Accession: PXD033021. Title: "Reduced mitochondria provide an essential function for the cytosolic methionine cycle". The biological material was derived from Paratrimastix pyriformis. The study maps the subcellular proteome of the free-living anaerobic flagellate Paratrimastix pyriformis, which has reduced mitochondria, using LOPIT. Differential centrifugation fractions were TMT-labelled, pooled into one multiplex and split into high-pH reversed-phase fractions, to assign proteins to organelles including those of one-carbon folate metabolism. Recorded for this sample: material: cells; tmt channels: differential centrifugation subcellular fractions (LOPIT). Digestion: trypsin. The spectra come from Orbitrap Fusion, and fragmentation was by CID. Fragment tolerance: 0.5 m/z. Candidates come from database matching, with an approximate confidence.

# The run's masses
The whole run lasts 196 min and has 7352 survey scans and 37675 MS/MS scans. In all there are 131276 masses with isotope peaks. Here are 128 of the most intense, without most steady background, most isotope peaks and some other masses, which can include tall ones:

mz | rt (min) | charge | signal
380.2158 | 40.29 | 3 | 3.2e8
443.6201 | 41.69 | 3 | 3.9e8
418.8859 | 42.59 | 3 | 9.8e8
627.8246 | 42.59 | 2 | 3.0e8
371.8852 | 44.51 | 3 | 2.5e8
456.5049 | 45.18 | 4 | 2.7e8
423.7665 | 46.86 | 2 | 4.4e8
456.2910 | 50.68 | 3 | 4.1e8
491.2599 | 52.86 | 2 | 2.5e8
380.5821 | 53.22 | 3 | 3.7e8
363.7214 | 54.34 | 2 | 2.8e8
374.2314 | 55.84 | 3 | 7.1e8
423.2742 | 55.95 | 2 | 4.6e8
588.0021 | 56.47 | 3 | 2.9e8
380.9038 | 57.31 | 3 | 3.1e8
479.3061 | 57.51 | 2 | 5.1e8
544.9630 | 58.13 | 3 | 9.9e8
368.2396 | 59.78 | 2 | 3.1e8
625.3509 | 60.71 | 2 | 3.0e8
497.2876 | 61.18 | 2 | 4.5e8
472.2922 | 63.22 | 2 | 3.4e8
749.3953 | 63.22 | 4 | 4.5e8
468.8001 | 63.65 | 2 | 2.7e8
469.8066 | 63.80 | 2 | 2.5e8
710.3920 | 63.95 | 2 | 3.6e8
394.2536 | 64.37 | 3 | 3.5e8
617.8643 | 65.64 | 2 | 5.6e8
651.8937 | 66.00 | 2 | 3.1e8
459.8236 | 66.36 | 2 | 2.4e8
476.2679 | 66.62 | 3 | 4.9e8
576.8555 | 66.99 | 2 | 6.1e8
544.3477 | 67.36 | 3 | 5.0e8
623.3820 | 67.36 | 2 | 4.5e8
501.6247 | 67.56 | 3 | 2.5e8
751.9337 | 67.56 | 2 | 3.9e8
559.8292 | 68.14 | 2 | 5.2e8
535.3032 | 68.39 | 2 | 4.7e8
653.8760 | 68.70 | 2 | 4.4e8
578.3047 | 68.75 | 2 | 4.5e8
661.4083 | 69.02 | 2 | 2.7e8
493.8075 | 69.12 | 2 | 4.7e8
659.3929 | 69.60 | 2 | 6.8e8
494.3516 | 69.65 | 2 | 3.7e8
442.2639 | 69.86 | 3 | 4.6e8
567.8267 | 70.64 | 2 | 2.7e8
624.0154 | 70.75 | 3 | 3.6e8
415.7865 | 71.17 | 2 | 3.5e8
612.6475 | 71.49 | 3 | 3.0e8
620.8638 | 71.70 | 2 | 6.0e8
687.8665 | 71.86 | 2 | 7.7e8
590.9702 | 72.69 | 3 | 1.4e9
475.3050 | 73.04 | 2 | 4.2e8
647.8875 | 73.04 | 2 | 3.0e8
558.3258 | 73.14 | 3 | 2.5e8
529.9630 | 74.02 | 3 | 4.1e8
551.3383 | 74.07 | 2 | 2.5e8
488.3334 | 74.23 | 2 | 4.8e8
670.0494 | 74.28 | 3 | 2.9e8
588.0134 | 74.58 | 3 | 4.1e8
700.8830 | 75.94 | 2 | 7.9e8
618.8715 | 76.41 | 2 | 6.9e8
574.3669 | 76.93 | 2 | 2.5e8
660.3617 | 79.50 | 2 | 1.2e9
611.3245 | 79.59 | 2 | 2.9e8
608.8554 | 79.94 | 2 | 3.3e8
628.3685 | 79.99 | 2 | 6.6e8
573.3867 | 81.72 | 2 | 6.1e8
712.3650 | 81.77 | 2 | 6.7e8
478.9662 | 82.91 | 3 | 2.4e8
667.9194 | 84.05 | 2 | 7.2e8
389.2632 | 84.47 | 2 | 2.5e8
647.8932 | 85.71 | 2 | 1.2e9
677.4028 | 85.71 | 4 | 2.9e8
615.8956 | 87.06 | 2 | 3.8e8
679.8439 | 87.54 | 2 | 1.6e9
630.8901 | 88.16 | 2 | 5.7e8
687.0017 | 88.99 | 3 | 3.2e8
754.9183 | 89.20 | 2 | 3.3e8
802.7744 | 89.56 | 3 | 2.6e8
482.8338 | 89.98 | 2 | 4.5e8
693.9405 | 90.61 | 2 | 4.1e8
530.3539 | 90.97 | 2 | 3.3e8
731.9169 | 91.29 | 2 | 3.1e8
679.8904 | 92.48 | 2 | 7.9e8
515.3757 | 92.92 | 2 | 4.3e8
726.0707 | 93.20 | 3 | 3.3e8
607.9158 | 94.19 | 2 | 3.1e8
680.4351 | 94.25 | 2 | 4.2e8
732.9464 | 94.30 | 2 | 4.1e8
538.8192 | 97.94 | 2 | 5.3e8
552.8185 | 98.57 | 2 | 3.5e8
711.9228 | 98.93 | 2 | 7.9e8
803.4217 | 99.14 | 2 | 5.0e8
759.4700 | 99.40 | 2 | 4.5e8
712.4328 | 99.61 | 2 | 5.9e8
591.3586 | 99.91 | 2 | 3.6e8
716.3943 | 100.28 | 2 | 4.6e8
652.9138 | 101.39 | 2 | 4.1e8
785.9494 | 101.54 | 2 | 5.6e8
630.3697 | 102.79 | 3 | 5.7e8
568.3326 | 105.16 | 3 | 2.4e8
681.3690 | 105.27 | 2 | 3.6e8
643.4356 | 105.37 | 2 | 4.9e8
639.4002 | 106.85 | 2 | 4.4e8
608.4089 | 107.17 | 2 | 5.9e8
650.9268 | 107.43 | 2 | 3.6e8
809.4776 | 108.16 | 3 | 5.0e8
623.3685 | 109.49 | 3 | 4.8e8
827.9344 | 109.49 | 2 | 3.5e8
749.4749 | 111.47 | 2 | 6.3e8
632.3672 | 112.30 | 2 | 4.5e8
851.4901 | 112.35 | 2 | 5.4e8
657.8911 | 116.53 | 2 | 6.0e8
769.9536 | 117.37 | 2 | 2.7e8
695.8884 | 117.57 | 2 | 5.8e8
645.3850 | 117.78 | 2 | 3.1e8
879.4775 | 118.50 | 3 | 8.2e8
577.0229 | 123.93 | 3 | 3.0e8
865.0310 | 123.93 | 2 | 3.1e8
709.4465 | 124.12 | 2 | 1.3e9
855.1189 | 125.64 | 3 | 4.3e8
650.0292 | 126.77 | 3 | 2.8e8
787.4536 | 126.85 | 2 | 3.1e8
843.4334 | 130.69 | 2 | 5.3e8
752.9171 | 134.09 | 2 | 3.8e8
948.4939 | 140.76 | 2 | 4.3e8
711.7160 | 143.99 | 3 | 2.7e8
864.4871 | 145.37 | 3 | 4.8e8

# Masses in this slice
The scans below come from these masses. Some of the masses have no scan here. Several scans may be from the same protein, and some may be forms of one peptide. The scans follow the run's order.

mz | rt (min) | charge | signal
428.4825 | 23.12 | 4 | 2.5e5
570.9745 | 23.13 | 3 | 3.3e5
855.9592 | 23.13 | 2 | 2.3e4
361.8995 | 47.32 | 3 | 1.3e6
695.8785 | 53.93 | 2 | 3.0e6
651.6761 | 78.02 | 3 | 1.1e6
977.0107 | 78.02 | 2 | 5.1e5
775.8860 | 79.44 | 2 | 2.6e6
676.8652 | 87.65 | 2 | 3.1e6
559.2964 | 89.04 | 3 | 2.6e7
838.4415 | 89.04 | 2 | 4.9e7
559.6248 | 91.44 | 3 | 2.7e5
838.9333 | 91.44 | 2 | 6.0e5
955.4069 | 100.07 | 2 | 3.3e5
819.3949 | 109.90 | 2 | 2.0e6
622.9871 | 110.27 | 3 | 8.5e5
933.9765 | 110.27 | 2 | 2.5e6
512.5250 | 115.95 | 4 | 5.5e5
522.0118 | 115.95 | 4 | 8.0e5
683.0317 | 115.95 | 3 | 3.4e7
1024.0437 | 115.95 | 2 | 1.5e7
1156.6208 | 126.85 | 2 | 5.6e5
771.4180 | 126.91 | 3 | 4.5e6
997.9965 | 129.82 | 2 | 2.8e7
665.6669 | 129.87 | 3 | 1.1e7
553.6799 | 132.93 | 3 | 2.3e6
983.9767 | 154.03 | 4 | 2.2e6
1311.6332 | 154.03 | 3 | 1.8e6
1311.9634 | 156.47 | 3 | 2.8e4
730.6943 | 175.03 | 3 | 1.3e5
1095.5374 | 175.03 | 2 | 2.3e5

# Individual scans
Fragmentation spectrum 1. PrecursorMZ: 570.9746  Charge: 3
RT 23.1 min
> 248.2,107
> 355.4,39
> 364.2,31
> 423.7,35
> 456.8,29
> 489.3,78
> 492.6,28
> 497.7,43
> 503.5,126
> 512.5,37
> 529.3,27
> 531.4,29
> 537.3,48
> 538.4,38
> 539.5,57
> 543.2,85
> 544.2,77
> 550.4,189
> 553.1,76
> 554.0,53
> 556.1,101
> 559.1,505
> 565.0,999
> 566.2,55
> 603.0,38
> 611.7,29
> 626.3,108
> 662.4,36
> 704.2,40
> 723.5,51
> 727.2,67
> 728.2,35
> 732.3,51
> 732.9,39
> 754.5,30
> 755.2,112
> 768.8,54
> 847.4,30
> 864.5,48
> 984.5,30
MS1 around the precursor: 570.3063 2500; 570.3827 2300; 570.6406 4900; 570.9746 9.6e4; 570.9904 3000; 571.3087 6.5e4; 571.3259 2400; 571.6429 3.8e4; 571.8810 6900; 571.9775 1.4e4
Fragment assignments: 364.2 y6²⁺, 489.3 y4, 543.2 b8²⁺, 565.0 precursor-H2O³⁺, 611.7 b9²⁺, 626.3 y5, 662.4 b10²⁺, 768.8 b12²⁺, 847.4 b6, 864.5 y7, 984.5 b7
Top hit: [TMT6plex]-TTTNTVHTHTVNR, 99%
From: Membrane-associated protein (PAPYR_1043, A0ABQ8UVC9)

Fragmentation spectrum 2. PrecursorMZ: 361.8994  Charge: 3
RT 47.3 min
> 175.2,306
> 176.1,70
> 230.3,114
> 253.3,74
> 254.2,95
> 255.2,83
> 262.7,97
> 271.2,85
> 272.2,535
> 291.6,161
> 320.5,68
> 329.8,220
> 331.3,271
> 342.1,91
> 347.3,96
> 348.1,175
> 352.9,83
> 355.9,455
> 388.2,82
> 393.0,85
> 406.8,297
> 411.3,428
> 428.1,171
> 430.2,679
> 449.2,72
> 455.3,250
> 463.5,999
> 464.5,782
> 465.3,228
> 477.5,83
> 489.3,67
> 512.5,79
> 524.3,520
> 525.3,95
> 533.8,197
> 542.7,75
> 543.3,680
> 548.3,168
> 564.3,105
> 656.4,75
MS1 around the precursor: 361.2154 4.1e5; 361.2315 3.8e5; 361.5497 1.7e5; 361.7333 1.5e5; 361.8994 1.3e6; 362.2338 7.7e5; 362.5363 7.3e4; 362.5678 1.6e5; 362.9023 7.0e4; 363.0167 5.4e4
Fragment assignments: 175.2 y1, 271.2 y4²⁺, 272.2 y2, 331.3 a1, 355.9 precursor-H2O³⁺, 406.8 b5²⁺, 411.3 y3-NH3, 430.2 b2, 455.3 b6²⁺, 543.3 b3, 656.4 b4
Top hit: [TMT6plex]-EALIRPR, 98%
From: Membrane-associated protein (PAPYR_1043, A0ABQ8UVC9)

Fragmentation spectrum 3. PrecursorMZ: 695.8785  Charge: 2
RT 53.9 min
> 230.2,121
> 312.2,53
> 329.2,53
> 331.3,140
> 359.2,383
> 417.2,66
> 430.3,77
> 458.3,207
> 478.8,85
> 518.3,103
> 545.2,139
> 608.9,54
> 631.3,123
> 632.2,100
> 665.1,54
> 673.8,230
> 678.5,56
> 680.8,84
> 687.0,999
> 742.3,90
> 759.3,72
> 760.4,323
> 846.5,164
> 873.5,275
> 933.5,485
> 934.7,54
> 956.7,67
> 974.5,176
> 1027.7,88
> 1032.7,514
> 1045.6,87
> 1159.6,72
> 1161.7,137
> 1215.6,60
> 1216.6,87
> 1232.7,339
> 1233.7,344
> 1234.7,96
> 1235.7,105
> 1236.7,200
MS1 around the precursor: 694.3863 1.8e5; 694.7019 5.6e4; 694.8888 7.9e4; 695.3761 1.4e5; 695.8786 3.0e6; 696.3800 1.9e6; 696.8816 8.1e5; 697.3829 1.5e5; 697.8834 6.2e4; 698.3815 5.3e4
Fragment assignments: 329.2 y3-NH3, 331.3 a1, 359.2 b1, 417.2 y4, 430.3 a2, 458.3 b2, 518.3 y5, 545.2 b3, 631.3 y6, 687.0 precursor-H2O²⁺, 742.3 y7-NH3 or b5-H2O, 759.3 y7, 760.4 b5, 846.5 y8, 873.5 b6, 933.5 y9, 956.7 b7-H2O, 974.5 b7, 1032.7 y10, 1045.6 b8, 1159.6 b9, 1216.6 b10
Top hit: [TMT6plex]-EVSSQLTANGR, 99%
From: Membrane-associated protein (PAPYR_1043, A0ABQ8UVC9)

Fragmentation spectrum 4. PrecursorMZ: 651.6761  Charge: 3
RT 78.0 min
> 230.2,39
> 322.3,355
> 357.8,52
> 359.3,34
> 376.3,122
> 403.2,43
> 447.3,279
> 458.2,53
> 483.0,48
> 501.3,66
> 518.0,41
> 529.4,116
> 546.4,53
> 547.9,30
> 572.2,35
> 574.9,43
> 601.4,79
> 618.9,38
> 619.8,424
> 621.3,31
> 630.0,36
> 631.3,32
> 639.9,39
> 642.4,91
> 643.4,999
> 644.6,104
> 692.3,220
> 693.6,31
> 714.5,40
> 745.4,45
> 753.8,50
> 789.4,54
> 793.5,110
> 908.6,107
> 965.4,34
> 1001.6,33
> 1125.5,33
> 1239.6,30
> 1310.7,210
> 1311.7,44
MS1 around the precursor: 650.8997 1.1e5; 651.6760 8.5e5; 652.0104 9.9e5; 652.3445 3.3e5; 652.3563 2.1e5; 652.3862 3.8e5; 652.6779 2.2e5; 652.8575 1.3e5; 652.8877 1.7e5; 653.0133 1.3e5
Fragment assignments: 322.3 y4²⁺, 357.8 y5²⁺, 376.3 y1, 447.3 y2, 458.2 b2, 501.3 a3, 529.4 b3, 546.4 y3, 619.8 b9²⁺, 631.3 y10²⁺, 643.4 y4, 644.6 y4+i, 692.3 b4, 714.5 y5, 753.8 b12²⁺, 793.5 b5, 908.6 b6, 965.4 b7, 1125.5 b8, 1239.6 b9, 1310.7 b10, 1311.7 b10+i
Top hit: [TMT6plex]-EVAYTDGC[Carbamidomethyl]NAPVAK[TMT6plex], 99%
From: Membrane-associated protein (PAPYR_1043, A0ABQ8UVC9)

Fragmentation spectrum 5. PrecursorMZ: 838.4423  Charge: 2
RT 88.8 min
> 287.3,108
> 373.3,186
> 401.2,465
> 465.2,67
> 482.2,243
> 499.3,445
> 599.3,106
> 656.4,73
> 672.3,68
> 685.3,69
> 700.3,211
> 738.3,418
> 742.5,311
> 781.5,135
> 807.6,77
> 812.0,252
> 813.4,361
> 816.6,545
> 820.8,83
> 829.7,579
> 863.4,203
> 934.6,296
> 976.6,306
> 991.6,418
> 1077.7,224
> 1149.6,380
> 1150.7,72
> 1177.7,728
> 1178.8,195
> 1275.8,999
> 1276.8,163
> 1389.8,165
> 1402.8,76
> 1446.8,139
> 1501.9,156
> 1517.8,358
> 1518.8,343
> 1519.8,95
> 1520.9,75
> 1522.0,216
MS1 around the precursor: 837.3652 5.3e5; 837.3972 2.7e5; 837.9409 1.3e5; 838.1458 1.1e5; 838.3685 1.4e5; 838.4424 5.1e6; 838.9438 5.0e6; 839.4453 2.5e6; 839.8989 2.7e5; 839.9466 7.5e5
Fragment assignments: 287.3 b1, 373.3 a2, 401.2 b2, 499.3 y4, 599.3 b4, 672.3 a5, 685.3 y5, 700.3 b5, 742.5 y6, 813.4 y7, 829.7 precursor-H2O²⁺, 863.4 b6, 934.6 b7, 976.6 y8, 991.6 b8, 1077.7 y9, 1177.7 b9, 1275.8 y11, 1276.8 y11+i, 1389.8 y12, 1402.8 b11, 1501.9 b12
Top hit: [TMT6plex]-GNPTTYAGWPQVR, 99%
From: Membrane-associated protein (PAPYR_1043, A0ABQ8UVC9)

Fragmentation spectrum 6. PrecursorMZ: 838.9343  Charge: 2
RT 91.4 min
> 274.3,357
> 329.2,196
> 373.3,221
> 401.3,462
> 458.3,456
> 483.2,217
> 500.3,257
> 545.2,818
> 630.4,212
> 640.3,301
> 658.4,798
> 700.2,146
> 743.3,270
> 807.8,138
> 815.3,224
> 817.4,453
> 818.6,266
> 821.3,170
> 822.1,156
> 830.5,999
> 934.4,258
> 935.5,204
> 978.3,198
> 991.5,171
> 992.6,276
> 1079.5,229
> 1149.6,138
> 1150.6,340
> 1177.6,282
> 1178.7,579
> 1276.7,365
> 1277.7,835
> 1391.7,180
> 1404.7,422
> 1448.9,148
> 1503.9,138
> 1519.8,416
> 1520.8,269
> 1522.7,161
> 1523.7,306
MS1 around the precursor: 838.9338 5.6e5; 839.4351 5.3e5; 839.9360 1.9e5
Compared with scan 5, the neutral mass is about 0.98 Da heavier. The peaks in common include that scan's b2, b5, b7, b8 and b9.
Fragment assignments: 274.3 y2, 373.3 a2, 401.3 b2, 483.2 y4-NH3, 500.3 y4, 700.2 b5, 743.3 y6, 934.4 b7, 991.5 b8, 1149.6 a9, 1177.6 b9, 1276.7 y11
Top hit: [TMT6plex]-GNPTTYAGWPQ[Deamidated]VR, 95%
From: Membrane-associated protein (PAPYR_1043, A0ABQ8UVC9)

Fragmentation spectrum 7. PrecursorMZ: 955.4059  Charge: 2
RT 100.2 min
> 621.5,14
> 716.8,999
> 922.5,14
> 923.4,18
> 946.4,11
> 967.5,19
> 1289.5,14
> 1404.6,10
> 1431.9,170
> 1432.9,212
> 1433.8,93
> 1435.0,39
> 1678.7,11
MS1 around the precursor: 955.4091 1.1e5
Fragment assignments: 621.5 b3, 967.5 b6, 1289.5 y10, 1404.6 y11, 1678.7 b11
Top hit: [TMT6plex]-YIDC[Carbamidomethyl]ADYC[Carbamidomethyl]SWDGR, 90%
From: Membrane-associated protein (PAPYR_1043, A0ABQ8UVC9)

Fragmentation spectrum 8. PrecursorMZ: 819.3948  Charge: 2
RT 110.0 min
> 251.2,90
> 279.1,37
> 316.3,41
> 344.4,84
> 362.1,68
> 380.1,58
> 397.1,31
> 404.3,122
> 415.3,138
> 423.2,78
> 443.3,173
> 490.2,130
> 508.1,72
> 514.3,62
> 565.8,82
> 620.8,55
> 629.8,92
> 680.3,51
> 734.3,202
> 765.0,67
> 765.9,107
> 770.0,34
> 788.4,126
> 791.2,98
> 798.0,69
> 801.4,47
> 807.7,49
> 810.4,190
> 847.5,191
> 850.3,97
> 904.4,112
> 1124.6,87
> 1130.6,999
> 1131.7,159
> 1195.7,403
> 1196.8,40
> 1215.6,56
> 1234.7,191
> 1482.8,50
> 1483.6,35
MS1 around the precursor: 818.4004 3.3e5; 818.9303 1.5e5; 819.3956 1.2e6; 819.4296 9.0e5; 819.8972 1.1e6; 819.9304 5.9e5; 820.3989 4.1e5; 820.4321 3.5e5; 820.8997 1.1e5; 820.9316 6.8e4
Fragment assignments: 251.2 a2, 279.1 b2, 362.1 b3-H2O, 380.1 b3, 415.3 y7-H2O²⁺, 423.2 y3, 490.2 b4-H2O, 508.1 b4, 565.8 y10²⁺, 620.8 y11-H2O²⁺, 629.8 y11²⁺, 680.3 y12²⁺, 734.3 y6, 791.2 b7, 810.4 precursor-H2O²⁺, 847.5 y7, 904.4 b8, 1130.6 y10, 1131.7 y10+i, 1215.6 b11
Top hit: DYTQPGELPDVTFR, 90%
From: Membrane-associated protein (PAPYR_1043, A0ABQ8UVC9)

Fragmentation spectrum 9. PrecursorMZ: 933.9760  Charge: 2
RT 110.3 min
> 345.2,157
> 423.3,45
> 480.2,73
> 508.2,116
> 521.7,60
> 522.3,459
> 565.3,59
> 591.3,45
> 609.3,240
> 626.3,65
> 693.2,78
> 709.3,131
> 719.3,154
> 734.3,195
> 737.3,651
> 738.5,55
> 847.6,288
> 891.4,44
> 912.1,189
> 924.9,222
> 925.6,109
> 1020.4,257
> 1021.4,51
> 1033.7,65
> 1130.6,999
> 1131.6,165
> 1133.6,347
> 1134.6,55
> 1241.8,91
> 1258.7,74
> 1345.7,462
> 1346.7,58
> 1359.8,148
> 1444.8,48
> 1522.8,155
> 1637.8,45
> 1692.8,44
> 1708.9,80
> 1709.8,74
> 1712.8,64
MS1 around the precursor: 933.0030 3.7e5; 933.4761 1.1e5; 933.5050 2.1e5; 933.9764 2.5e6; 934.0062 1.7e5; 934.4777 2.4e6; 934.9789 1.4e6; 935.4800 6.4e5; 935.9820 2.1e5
Against scan 8, the neutral mass is about 229.16 Da heavier. Shared peaks include that scan's y3, y6, y7 and y10. Moved by the same mass: scan 8's b2 to 508.2, b3 to 609.3, b4 to 737.3, b7 to 1020.4, b8 to 1133.6.
Fragment assignments: 345.2 b1, 423.3 y3, 508.2 b2, 522.3 y4, 591.3 b3-H2O, 609.3 b3, 709.3 a4, 719.3 b4-H2O, 734.3 y6, 737.3 b4, 738.5 b4+i, 847.6 y7, 891.4 b6, 924.9 precursor-H2O²⁺, 1020.4 b7, 1021.4 b7+i, 1033.7 y9, 1130.6 y10, 1131.6 y10+i, 1133.6 b8, 1134.6 b8+i, 1241.8 y11-NH3, 1258.7 y11, 1345.7 b10, 1346.7 b10+i, 1359.8 y12, 1444.8 b11, 1522.8 y13, 1692.8 b13
Top hit: [TMT6plex]-DYTQPGELPDVTFR, 99%
From: Membrane-associated protein (PAPYR_1043, A0ABQ8UVC9)

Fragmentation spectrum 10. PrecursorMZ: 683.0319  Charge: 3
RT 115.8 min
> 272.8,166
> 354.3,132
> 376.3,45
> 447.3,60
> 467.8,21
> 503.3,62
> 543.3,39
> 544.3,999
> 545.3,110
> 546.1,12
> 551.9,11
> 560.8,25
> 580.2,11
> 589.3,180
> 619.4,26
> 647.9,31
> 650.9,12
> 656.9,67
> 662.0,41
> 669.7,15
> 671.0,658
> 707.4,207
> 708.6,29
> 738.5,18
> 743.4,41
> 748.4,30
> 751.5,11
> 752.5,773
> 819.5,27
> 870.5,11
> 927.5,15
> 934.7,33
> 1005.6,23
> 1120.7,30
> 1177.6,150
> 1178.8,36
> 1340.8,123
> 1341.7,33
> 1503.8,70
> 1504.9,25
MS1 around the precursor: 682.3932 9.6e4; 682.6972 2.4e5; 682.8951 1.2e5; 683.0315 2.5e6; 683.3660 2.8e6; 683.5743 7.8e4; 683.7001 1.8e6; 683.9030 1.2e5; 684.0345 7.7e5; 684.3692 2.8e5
Fragment assignments: 272.8 y3²⁺, 354.3 y4²⁺, 376.3 y1, 447.3 y2, 467.8 b6²⁺, 503.3 b7²⁺, 544.3 y3, 545.3 y3+i, 560.8 b8²⁺, 589.3 b9²⁺, 619.4 b3, 662.0 b10-H2O²⁺, 671.0 b10²⁺, 707.4 y4, 743.4 b11-H2O²⁺, 748.4 b4, 752.5 b11²⁺, 819.5 b5, 870.5 y5, 927.5 y6, 934.7 b6, 1005.6 b7, 1120.7 b8, 1177.6 b9, 1178.8 b9+i, 1340.8 b10, 1341.7 b10+i, 1503.8 b11, 1504.9 b11+i
Top hit: [TMT6plex]-LYIEADADGYYPAK[TMT6plex], 99%
From: Membrane-associated protein (PAPYR_1043, A0ABQ8UVC9)

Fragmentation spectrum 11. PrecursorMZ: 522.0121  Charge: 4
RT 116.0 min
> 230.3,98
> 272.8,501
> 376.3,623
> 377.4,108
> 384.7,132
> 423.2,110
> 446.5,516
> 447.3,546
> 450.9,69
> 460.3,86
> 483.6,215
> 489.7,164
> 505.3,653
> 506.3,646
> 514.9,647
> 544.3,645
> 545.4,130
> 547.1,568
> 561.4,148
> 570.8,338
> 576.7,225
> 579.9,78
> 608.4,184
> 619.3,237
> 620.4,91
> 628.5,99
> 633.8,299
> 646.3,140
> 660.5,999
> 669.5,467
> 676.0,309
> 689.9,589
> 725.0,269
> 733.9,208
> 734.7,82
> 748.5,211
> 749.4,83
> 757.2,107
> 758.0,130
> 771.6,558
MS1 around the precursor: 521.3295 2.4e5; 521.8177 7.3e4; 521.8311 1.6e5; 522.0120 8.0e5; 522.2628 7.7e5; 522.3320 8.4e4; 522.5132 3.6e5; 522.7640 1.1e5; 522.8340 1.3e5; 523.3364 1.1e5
Compared with scan 10, this peptide measures about 37.95 Da heavier. Recurring here: scan 10's b3, b4, y1, y2, y3 and y3²⁺. Moved by the same mass, divided by the ion's charge: that scan's b8²⁺ to 579.9, b9²⁺ to 608.4, b10²⁺ to 689.9, b11²⁺ to 771.6.
Fragment assignments: 272.8 y3²⁺, 376.3 y1, 377.4 y1+i, 447.3 y2, 544.3 y3, 545.4 y3+i, 570.8 b8-H2O²⁺, 576.7 y8²⁺, 579.9 b8²⁺, 608.4 b9²⁺, 619.3 b3, 620.4 b3+i, 633.8 y9²⁺, 669.5 y10²⁺, 689.9 b10²⁺, 733.9 y11²⁺, 748.5 b4, 749.4 b4+i, 771.6 b11²⁺
Top hit: [TMT6plex]-LYIEADADGYYPAK[TMT6plex] plus a calcium ion in place of two protons (+37.947 Da), site not determined, 90%
From: Membrane-associated protein (PAPYR_1043, A0ABQ8UVC9)

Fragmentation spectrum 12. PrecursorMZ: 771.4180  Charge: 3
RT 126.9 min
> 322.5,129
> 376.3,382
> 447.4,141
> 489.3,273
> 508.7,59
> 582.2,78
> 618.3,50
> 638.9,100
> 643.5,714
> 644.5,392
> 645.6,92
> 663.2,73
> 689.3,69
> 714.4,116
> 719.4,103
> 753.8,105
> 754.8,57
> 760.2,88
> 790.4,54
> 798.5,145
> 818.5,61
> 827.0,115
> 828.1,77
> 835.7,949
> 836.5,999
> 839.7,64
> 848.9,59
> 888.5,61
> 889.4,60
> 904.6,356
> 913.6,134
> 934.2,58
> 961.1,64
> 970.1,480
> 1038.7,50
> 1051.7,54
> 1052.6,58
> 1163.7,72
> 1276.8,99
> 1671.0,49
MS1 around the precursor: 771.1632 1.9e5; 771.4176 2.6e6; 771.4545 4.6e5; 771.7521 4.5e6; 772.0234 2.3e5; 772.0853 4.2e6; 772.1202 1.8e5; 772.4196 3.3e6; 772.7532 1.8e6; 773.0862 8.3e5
Relative to scan 4, this peptide measures about 359.23 Da heavier. The peaks in common include that scan's y1, y2, y4, y4²⁺ and y5. Moved by the same mass: scan 4's b3 to 888.5 (b6 here), b4 to 1051.7 (b7 here).
Fragment assignments: 322.5 y4²⁺, 376.3 y1, 447.4 y2, 643.5 y4, 644.5 y4+i, 663.2 b10²⁺, 714.4 y5, 835.7 b13²⁺, 888.5 b6, 1051.7 b7
Top hit: [TMT6plex]-FLVEVAYTDGC[Carbamidomethyl]NAPVAK[TMT6plex], 90%
From: Membrane-associated protein (PAPYR_1043, A0ABQ8UVC9)

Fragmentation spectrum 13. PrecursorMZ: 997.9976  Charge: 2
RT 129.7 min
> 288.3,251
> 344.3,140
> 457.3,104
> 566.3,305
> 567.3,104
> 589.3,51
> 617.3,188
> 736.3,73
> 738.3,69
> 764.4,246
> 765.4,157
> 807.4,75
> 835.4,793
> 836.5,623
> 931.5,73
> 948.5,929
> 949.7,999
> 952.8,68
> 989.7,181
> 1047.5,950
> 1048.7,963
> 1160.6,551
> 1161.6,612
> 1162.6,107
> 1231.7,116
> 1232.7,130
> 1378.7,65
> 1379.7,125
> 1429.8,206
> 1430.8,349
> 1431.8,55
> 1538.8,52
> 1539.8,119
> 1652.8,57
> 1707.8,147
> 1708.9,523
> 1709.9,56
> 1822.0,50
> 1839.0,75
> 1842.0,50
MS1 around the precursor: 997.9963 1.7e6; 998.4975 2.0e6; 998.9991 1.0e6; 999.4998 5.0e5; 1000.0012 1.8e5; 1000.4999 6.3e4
Fragment assignments: 288.3 y2, 344.3 b1, 457.3 b2, 566.3 y4, 567.3 y4+i, 589.3 a3, 617.3 b3, 736.3 a4, 738.3 y6, 764.4 b4, 765.4 b4+i, 807.4 a5, 835.4 y7, 931.5 y8-NH3, 948.5 y8, 989.7 precursor-NH3²⁺, 1047.5 b7, 1160.6 y10 or b8, 1231.7 y11, 1378.7 y12, 1429.8 b11, 1538.8 y13, 1707.8 b13
Top hit: [TMT6plex]-NLC[Carbamidomethyl]FAPDLPGDYDLR, 99%
From: Membrane-associated protein (PAPYR_1043, A0ABQ8UVC9)

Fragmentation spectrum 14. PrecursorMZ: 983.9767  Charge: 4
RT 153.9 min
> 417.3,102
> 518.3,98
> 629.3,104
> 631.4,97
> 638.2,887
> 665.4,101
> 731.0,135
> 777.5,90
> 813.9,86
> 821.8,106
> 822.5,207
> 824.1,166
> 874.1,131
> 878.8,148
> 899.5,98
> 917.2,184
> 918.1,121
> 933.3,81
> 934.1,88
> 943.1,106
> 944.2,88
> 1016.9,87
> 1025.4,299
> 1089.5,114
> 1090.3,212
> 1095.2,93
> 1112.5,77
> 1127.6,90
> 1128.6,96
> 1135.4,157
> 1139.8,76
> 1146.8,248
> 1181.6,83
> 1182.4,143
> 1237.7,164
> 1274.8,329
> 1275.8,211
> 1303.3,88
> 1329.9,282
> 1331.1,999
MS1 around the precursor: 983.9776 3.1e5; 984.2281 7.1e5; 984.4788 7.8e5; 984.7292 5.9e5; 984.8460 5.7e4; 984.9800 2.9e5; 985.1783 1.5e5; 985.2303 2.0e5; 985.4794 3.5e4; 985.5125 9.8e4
Compared with scan 3, this peptide measures about 2542.14 Da heavier. Shared peaks include scan 3's y4, y5, y6 and y9.
Fragment assignments: 417.3 y4, 518.3 y5, 631.4 y6, 638.2 b10²⁺, 665.4 y13²⁺, 731.0 y14²⁺, 824.1 y16²⁺, 899.5 b6, 917.2 y18²⁺, 933.3 y9, 1025.4 y20²⁺, 1089.5 y21²⁺, 1127.6 b9, 1135.4 b20-H2O²⁺, 1181.6 y23²⁺, 1274.8 b10, 1275.8 b10+i, 1329.9 y13
Top hit: [TMT6plex]-YNSGTFGGNFPSLALESESVDAMPAEVSSQLTANGR, 90%
From: Membrane-associated protein (PAPYR_1043, A0ABQ8UVC9)

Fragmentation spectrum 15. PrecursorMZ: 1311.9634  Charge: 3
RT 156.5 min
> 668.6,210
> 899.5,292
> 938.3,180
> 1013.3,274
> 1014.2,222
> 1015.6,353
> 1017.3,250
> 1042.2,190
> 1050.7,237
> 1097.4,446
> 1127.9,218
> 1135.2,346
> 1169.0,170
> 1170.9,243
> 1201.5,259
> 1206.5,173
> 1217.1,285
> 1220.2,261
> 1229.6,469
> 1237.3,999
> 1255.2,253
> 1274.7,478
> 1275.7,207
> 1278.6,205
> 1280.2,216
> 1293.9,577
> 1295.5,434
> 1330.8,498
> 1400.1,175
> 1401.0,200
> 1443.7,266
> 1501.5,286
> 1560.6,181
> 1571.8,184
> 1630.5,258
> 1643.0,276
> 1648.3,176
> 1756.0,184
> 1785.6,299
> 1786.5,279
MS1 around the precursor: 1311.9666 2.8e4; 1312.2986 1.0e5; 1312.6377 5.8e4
Fragment assignments: 899.5 b6, 1015.6 y10-H2O, 1042.2 b18-H2O²⁺, 1135.2 b20-H2O²⁺, 1201.5 b21²⁺, 1237.3 b22²⁺, 1274.7 b10, 1275.7 b10+i, 1293.9 b23-H2O²⁺, 1330.8 y13, 1571.8 b13, 1643.0 b14 or b30-H2O²⁺, 1756.0 b15, 1785.6 b33-H2O²⁺
Top hit: [TMT6plex]-YNSGTFGGNFPSLALESESVDAMPAEVSSQLTAN[Deamidated]GR, 55%
From: Membrane-associated protein (PAPYR_1043, A0ABQ8UVC9), if the peptide is right

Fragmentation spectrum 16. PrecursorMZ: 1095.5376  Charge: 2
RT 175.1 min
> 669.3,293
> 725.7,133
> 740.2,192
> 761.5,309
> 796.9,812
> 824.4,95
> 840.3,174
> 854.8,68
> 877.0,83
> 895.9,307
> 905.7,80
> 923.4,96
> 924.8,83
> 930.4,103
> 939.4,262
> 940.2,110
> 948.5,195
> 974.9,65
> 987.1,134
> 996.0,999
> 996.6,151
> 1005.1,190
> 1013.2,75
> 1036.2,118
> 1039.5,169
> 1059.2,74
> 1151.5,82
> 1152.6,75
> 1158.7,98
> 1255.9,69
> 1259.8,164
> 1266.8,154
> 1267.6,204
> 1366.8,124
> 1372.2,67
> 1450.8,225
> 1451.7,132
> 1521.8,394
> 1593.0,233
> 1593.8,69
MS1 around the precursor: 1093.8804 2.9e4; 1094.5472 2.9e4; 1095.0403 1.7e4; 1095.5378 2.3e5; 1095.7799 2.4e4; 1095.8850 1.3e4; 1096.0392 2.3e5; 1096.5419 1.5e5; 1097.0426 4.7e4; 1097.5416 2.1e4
Fragment assignments: 669.3 y6, 740.2 y7, 824.4 b6, 923.4 b7, 1039.5 y10, 1151.5 b9, 1266.8 b10, 1267.6 y12, 1366.8 y13, 1450.8 b12, 1451.7 b12+i, 1521.8 b13, 1593.0 b14, 1593.8 b14+i
Top hit: [TMT6plex]-DGSTSFVDLDALAASESLY, 90%
From: Membrane-associated protein (PAPYR_1043, A0ABQ8UVC9)

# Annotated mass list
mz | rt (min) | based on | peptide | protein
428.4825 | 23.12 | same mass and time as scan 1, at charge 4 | [TMT6plex]-TTTNTVHTHTVNR | Membrane-associated protein (A0ABQ8UVC9)
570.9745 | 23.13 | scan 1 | [TMT6plex]-TTTNTVHTHTVNR | Membrane-associated protein (A0ABQ8UVC9)
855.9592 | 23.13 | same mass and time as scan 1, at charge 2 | [TMT6plex]-TTTNTVHTHTVNR | Membrane-associated protein (A0ABQ8UVC9)
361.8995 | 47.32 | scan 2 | [TMT6plex]-EALIRPR | Membrane-associated protein (A0ABQ8UVC9)
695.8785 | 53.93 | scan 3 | [TMT6plex]-EVSSQLTANGR | Membrane-associated protein (A0ABQ8UVC9)
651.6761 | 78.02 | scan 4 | [TMT6plex]-EVAYTDGC[Carbamidomethyl]NAPVAK[TMT6plex] | Membrane-associated protein (A0ABQ8UVC9)
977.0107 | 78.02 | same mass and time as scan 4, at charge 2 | [TMT6plex]-EVAYTDGC[Carbamidomethyl]NAPVAK[TMT6plex] | Membrane-associated protein (A0ABQ8UVC9)
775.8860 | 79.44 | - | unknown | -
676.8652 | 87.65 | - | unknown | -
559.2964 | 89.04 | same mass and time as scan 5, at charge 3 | [TMT6plex]-GNPTTYAGWPQVR | Membrane-associated protein (A0ABQ8UVC9)
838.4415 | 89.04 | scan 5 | [TMT6plex]-GNPTTYAGWPQVR | Membrane-associated protein (A0ABQ8UVC9)
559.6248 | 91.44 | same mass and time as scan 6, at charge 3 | [TMT6plex]-GNPTTYAGWPQ[Deamidated]VR | Membrane-associated protein (A0ABQ8UVC9)
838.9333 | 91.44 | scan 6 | [TMT6plex]-GNPTTYAGWPQ[Deamidated]VR | Membrane-associated protein (A0ABQ8UVC9)
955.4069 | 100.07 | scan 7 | [TMT6plex]-YIDC[Carbamidomethyl]ADYC[Carbamidomethyl]SWDGR | Membrane-associated protein (A0ABQ8UVC9)
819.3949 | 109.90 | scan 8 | DYTQPGELPDVTFR | Membrane-associated protein (A0ABQ8UVC9)
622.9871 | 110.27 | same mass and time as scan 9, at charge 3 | [TMT6plex]-DYTQPGELPDVTFR | Membrane-associated protein (A0ABQ8UVC9)
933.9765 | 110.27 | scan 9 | [TMT6plex]-DYTQPGELPDVTFR | Membrane-associated protein (A0ABQ8UVC9)
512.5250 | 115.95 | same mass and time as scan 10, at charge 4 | [TMT6plex]-LYIEADADGYYPAK[TMT6plex] | Membrane-associated protein (A0ABQ8UVC9)
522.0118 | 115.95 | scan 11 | [TMT6plex]-LYIEADADGYYPAK[TMT6plex] and a calcium ion in place of two protons (+37.947 Da), position not fixed by the fragments | Membrane-associated protein (A0ABQ8UVC9)
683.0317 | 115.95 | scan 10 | [TMT6plex]-LYIEADADGYYPAK[TMT6plex] | Membrane-associated protein (A0ABQ8UVC9)
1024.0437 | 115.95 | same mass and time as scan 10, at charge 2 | [TMT6plex]-LYIEADADGYYPAK[TMT6plex] | Membrane-associated protein (A0ABQ8UVC9)
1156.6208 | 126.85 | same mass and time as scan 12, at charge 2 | [TMT6plex]-FLVEVAYTDGC[Carbamidomethyl]NAPVAK[TMT6plex] | Membrane-associated protein (A0ABQ8UVC9)
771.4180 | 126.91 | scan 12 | [TMT6plex]-FLVEVAYTDGC[Carbamidomethyl]NAPVAK[TMT6plex] | Membrane-associated protein (A0ABQ8UVC9)
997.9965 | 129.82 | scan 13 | [TMT6plex]-NLC[Carbamidomethyl]FAPDLPGDYDLR | Membrane-associated protein (A0ABQ8UVC9)
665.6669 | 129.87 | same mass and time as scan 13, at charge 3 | [TMT6plex]-NLC[Carbamidomethyl]FAPDLPGDYDLR | Membrane-associated protein (A0ABQ8UVC9)
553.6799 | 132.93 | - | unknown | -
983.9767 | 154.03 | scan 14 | [TMT6plex]-YNSGTFGGNFPSLALESESVDAMPAEVSSQLTANGR | Membrane-associated protein (A0ABQ8UVC9)
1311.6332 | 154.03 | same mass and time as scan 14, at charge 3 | [TMT6plex]-YNSGTFGGNFPSLALESESVDAMPAEVSSQLTANGR | Membrane-associated protein (A0ABQ8UVC9)
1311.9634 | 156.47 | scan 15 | [TMT6plex]-YNSGTFGGNFPSLALESESVDAMPAEVSSQLTAN[Deamidated]GR (uncertain) | Membrane-associated protein (A0ABQ8UVC9), if the peptide is right
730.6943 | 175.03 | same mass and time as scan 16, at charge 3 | [TMT6plex]-DGSTSFVDLDALAASESLY | Membrane-associated protein (A0ABQ8UVC9)
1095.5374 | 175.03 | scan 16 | [TMT6plex]-DGSTSFVDLDALAASESLY | Membrane-associated protein (A0ABQ8UVC9)

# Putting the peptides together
- Scans 1, 2, 3, 4, 5, 6, 7, 8, 9, 10, 11, 12, 13, 14 and 16: 12 peptides of Membrane-associated protein (PAPYR_1043, A0ABQ8UVC9). These scans cover residues 220-232, 259-272, 341-353, 560-566, 569-581, 690-725, 1061-1077, 1152-1165, 1301-1315 and 1367-1385 of its 1609 residues. Scan 15 may belong here too.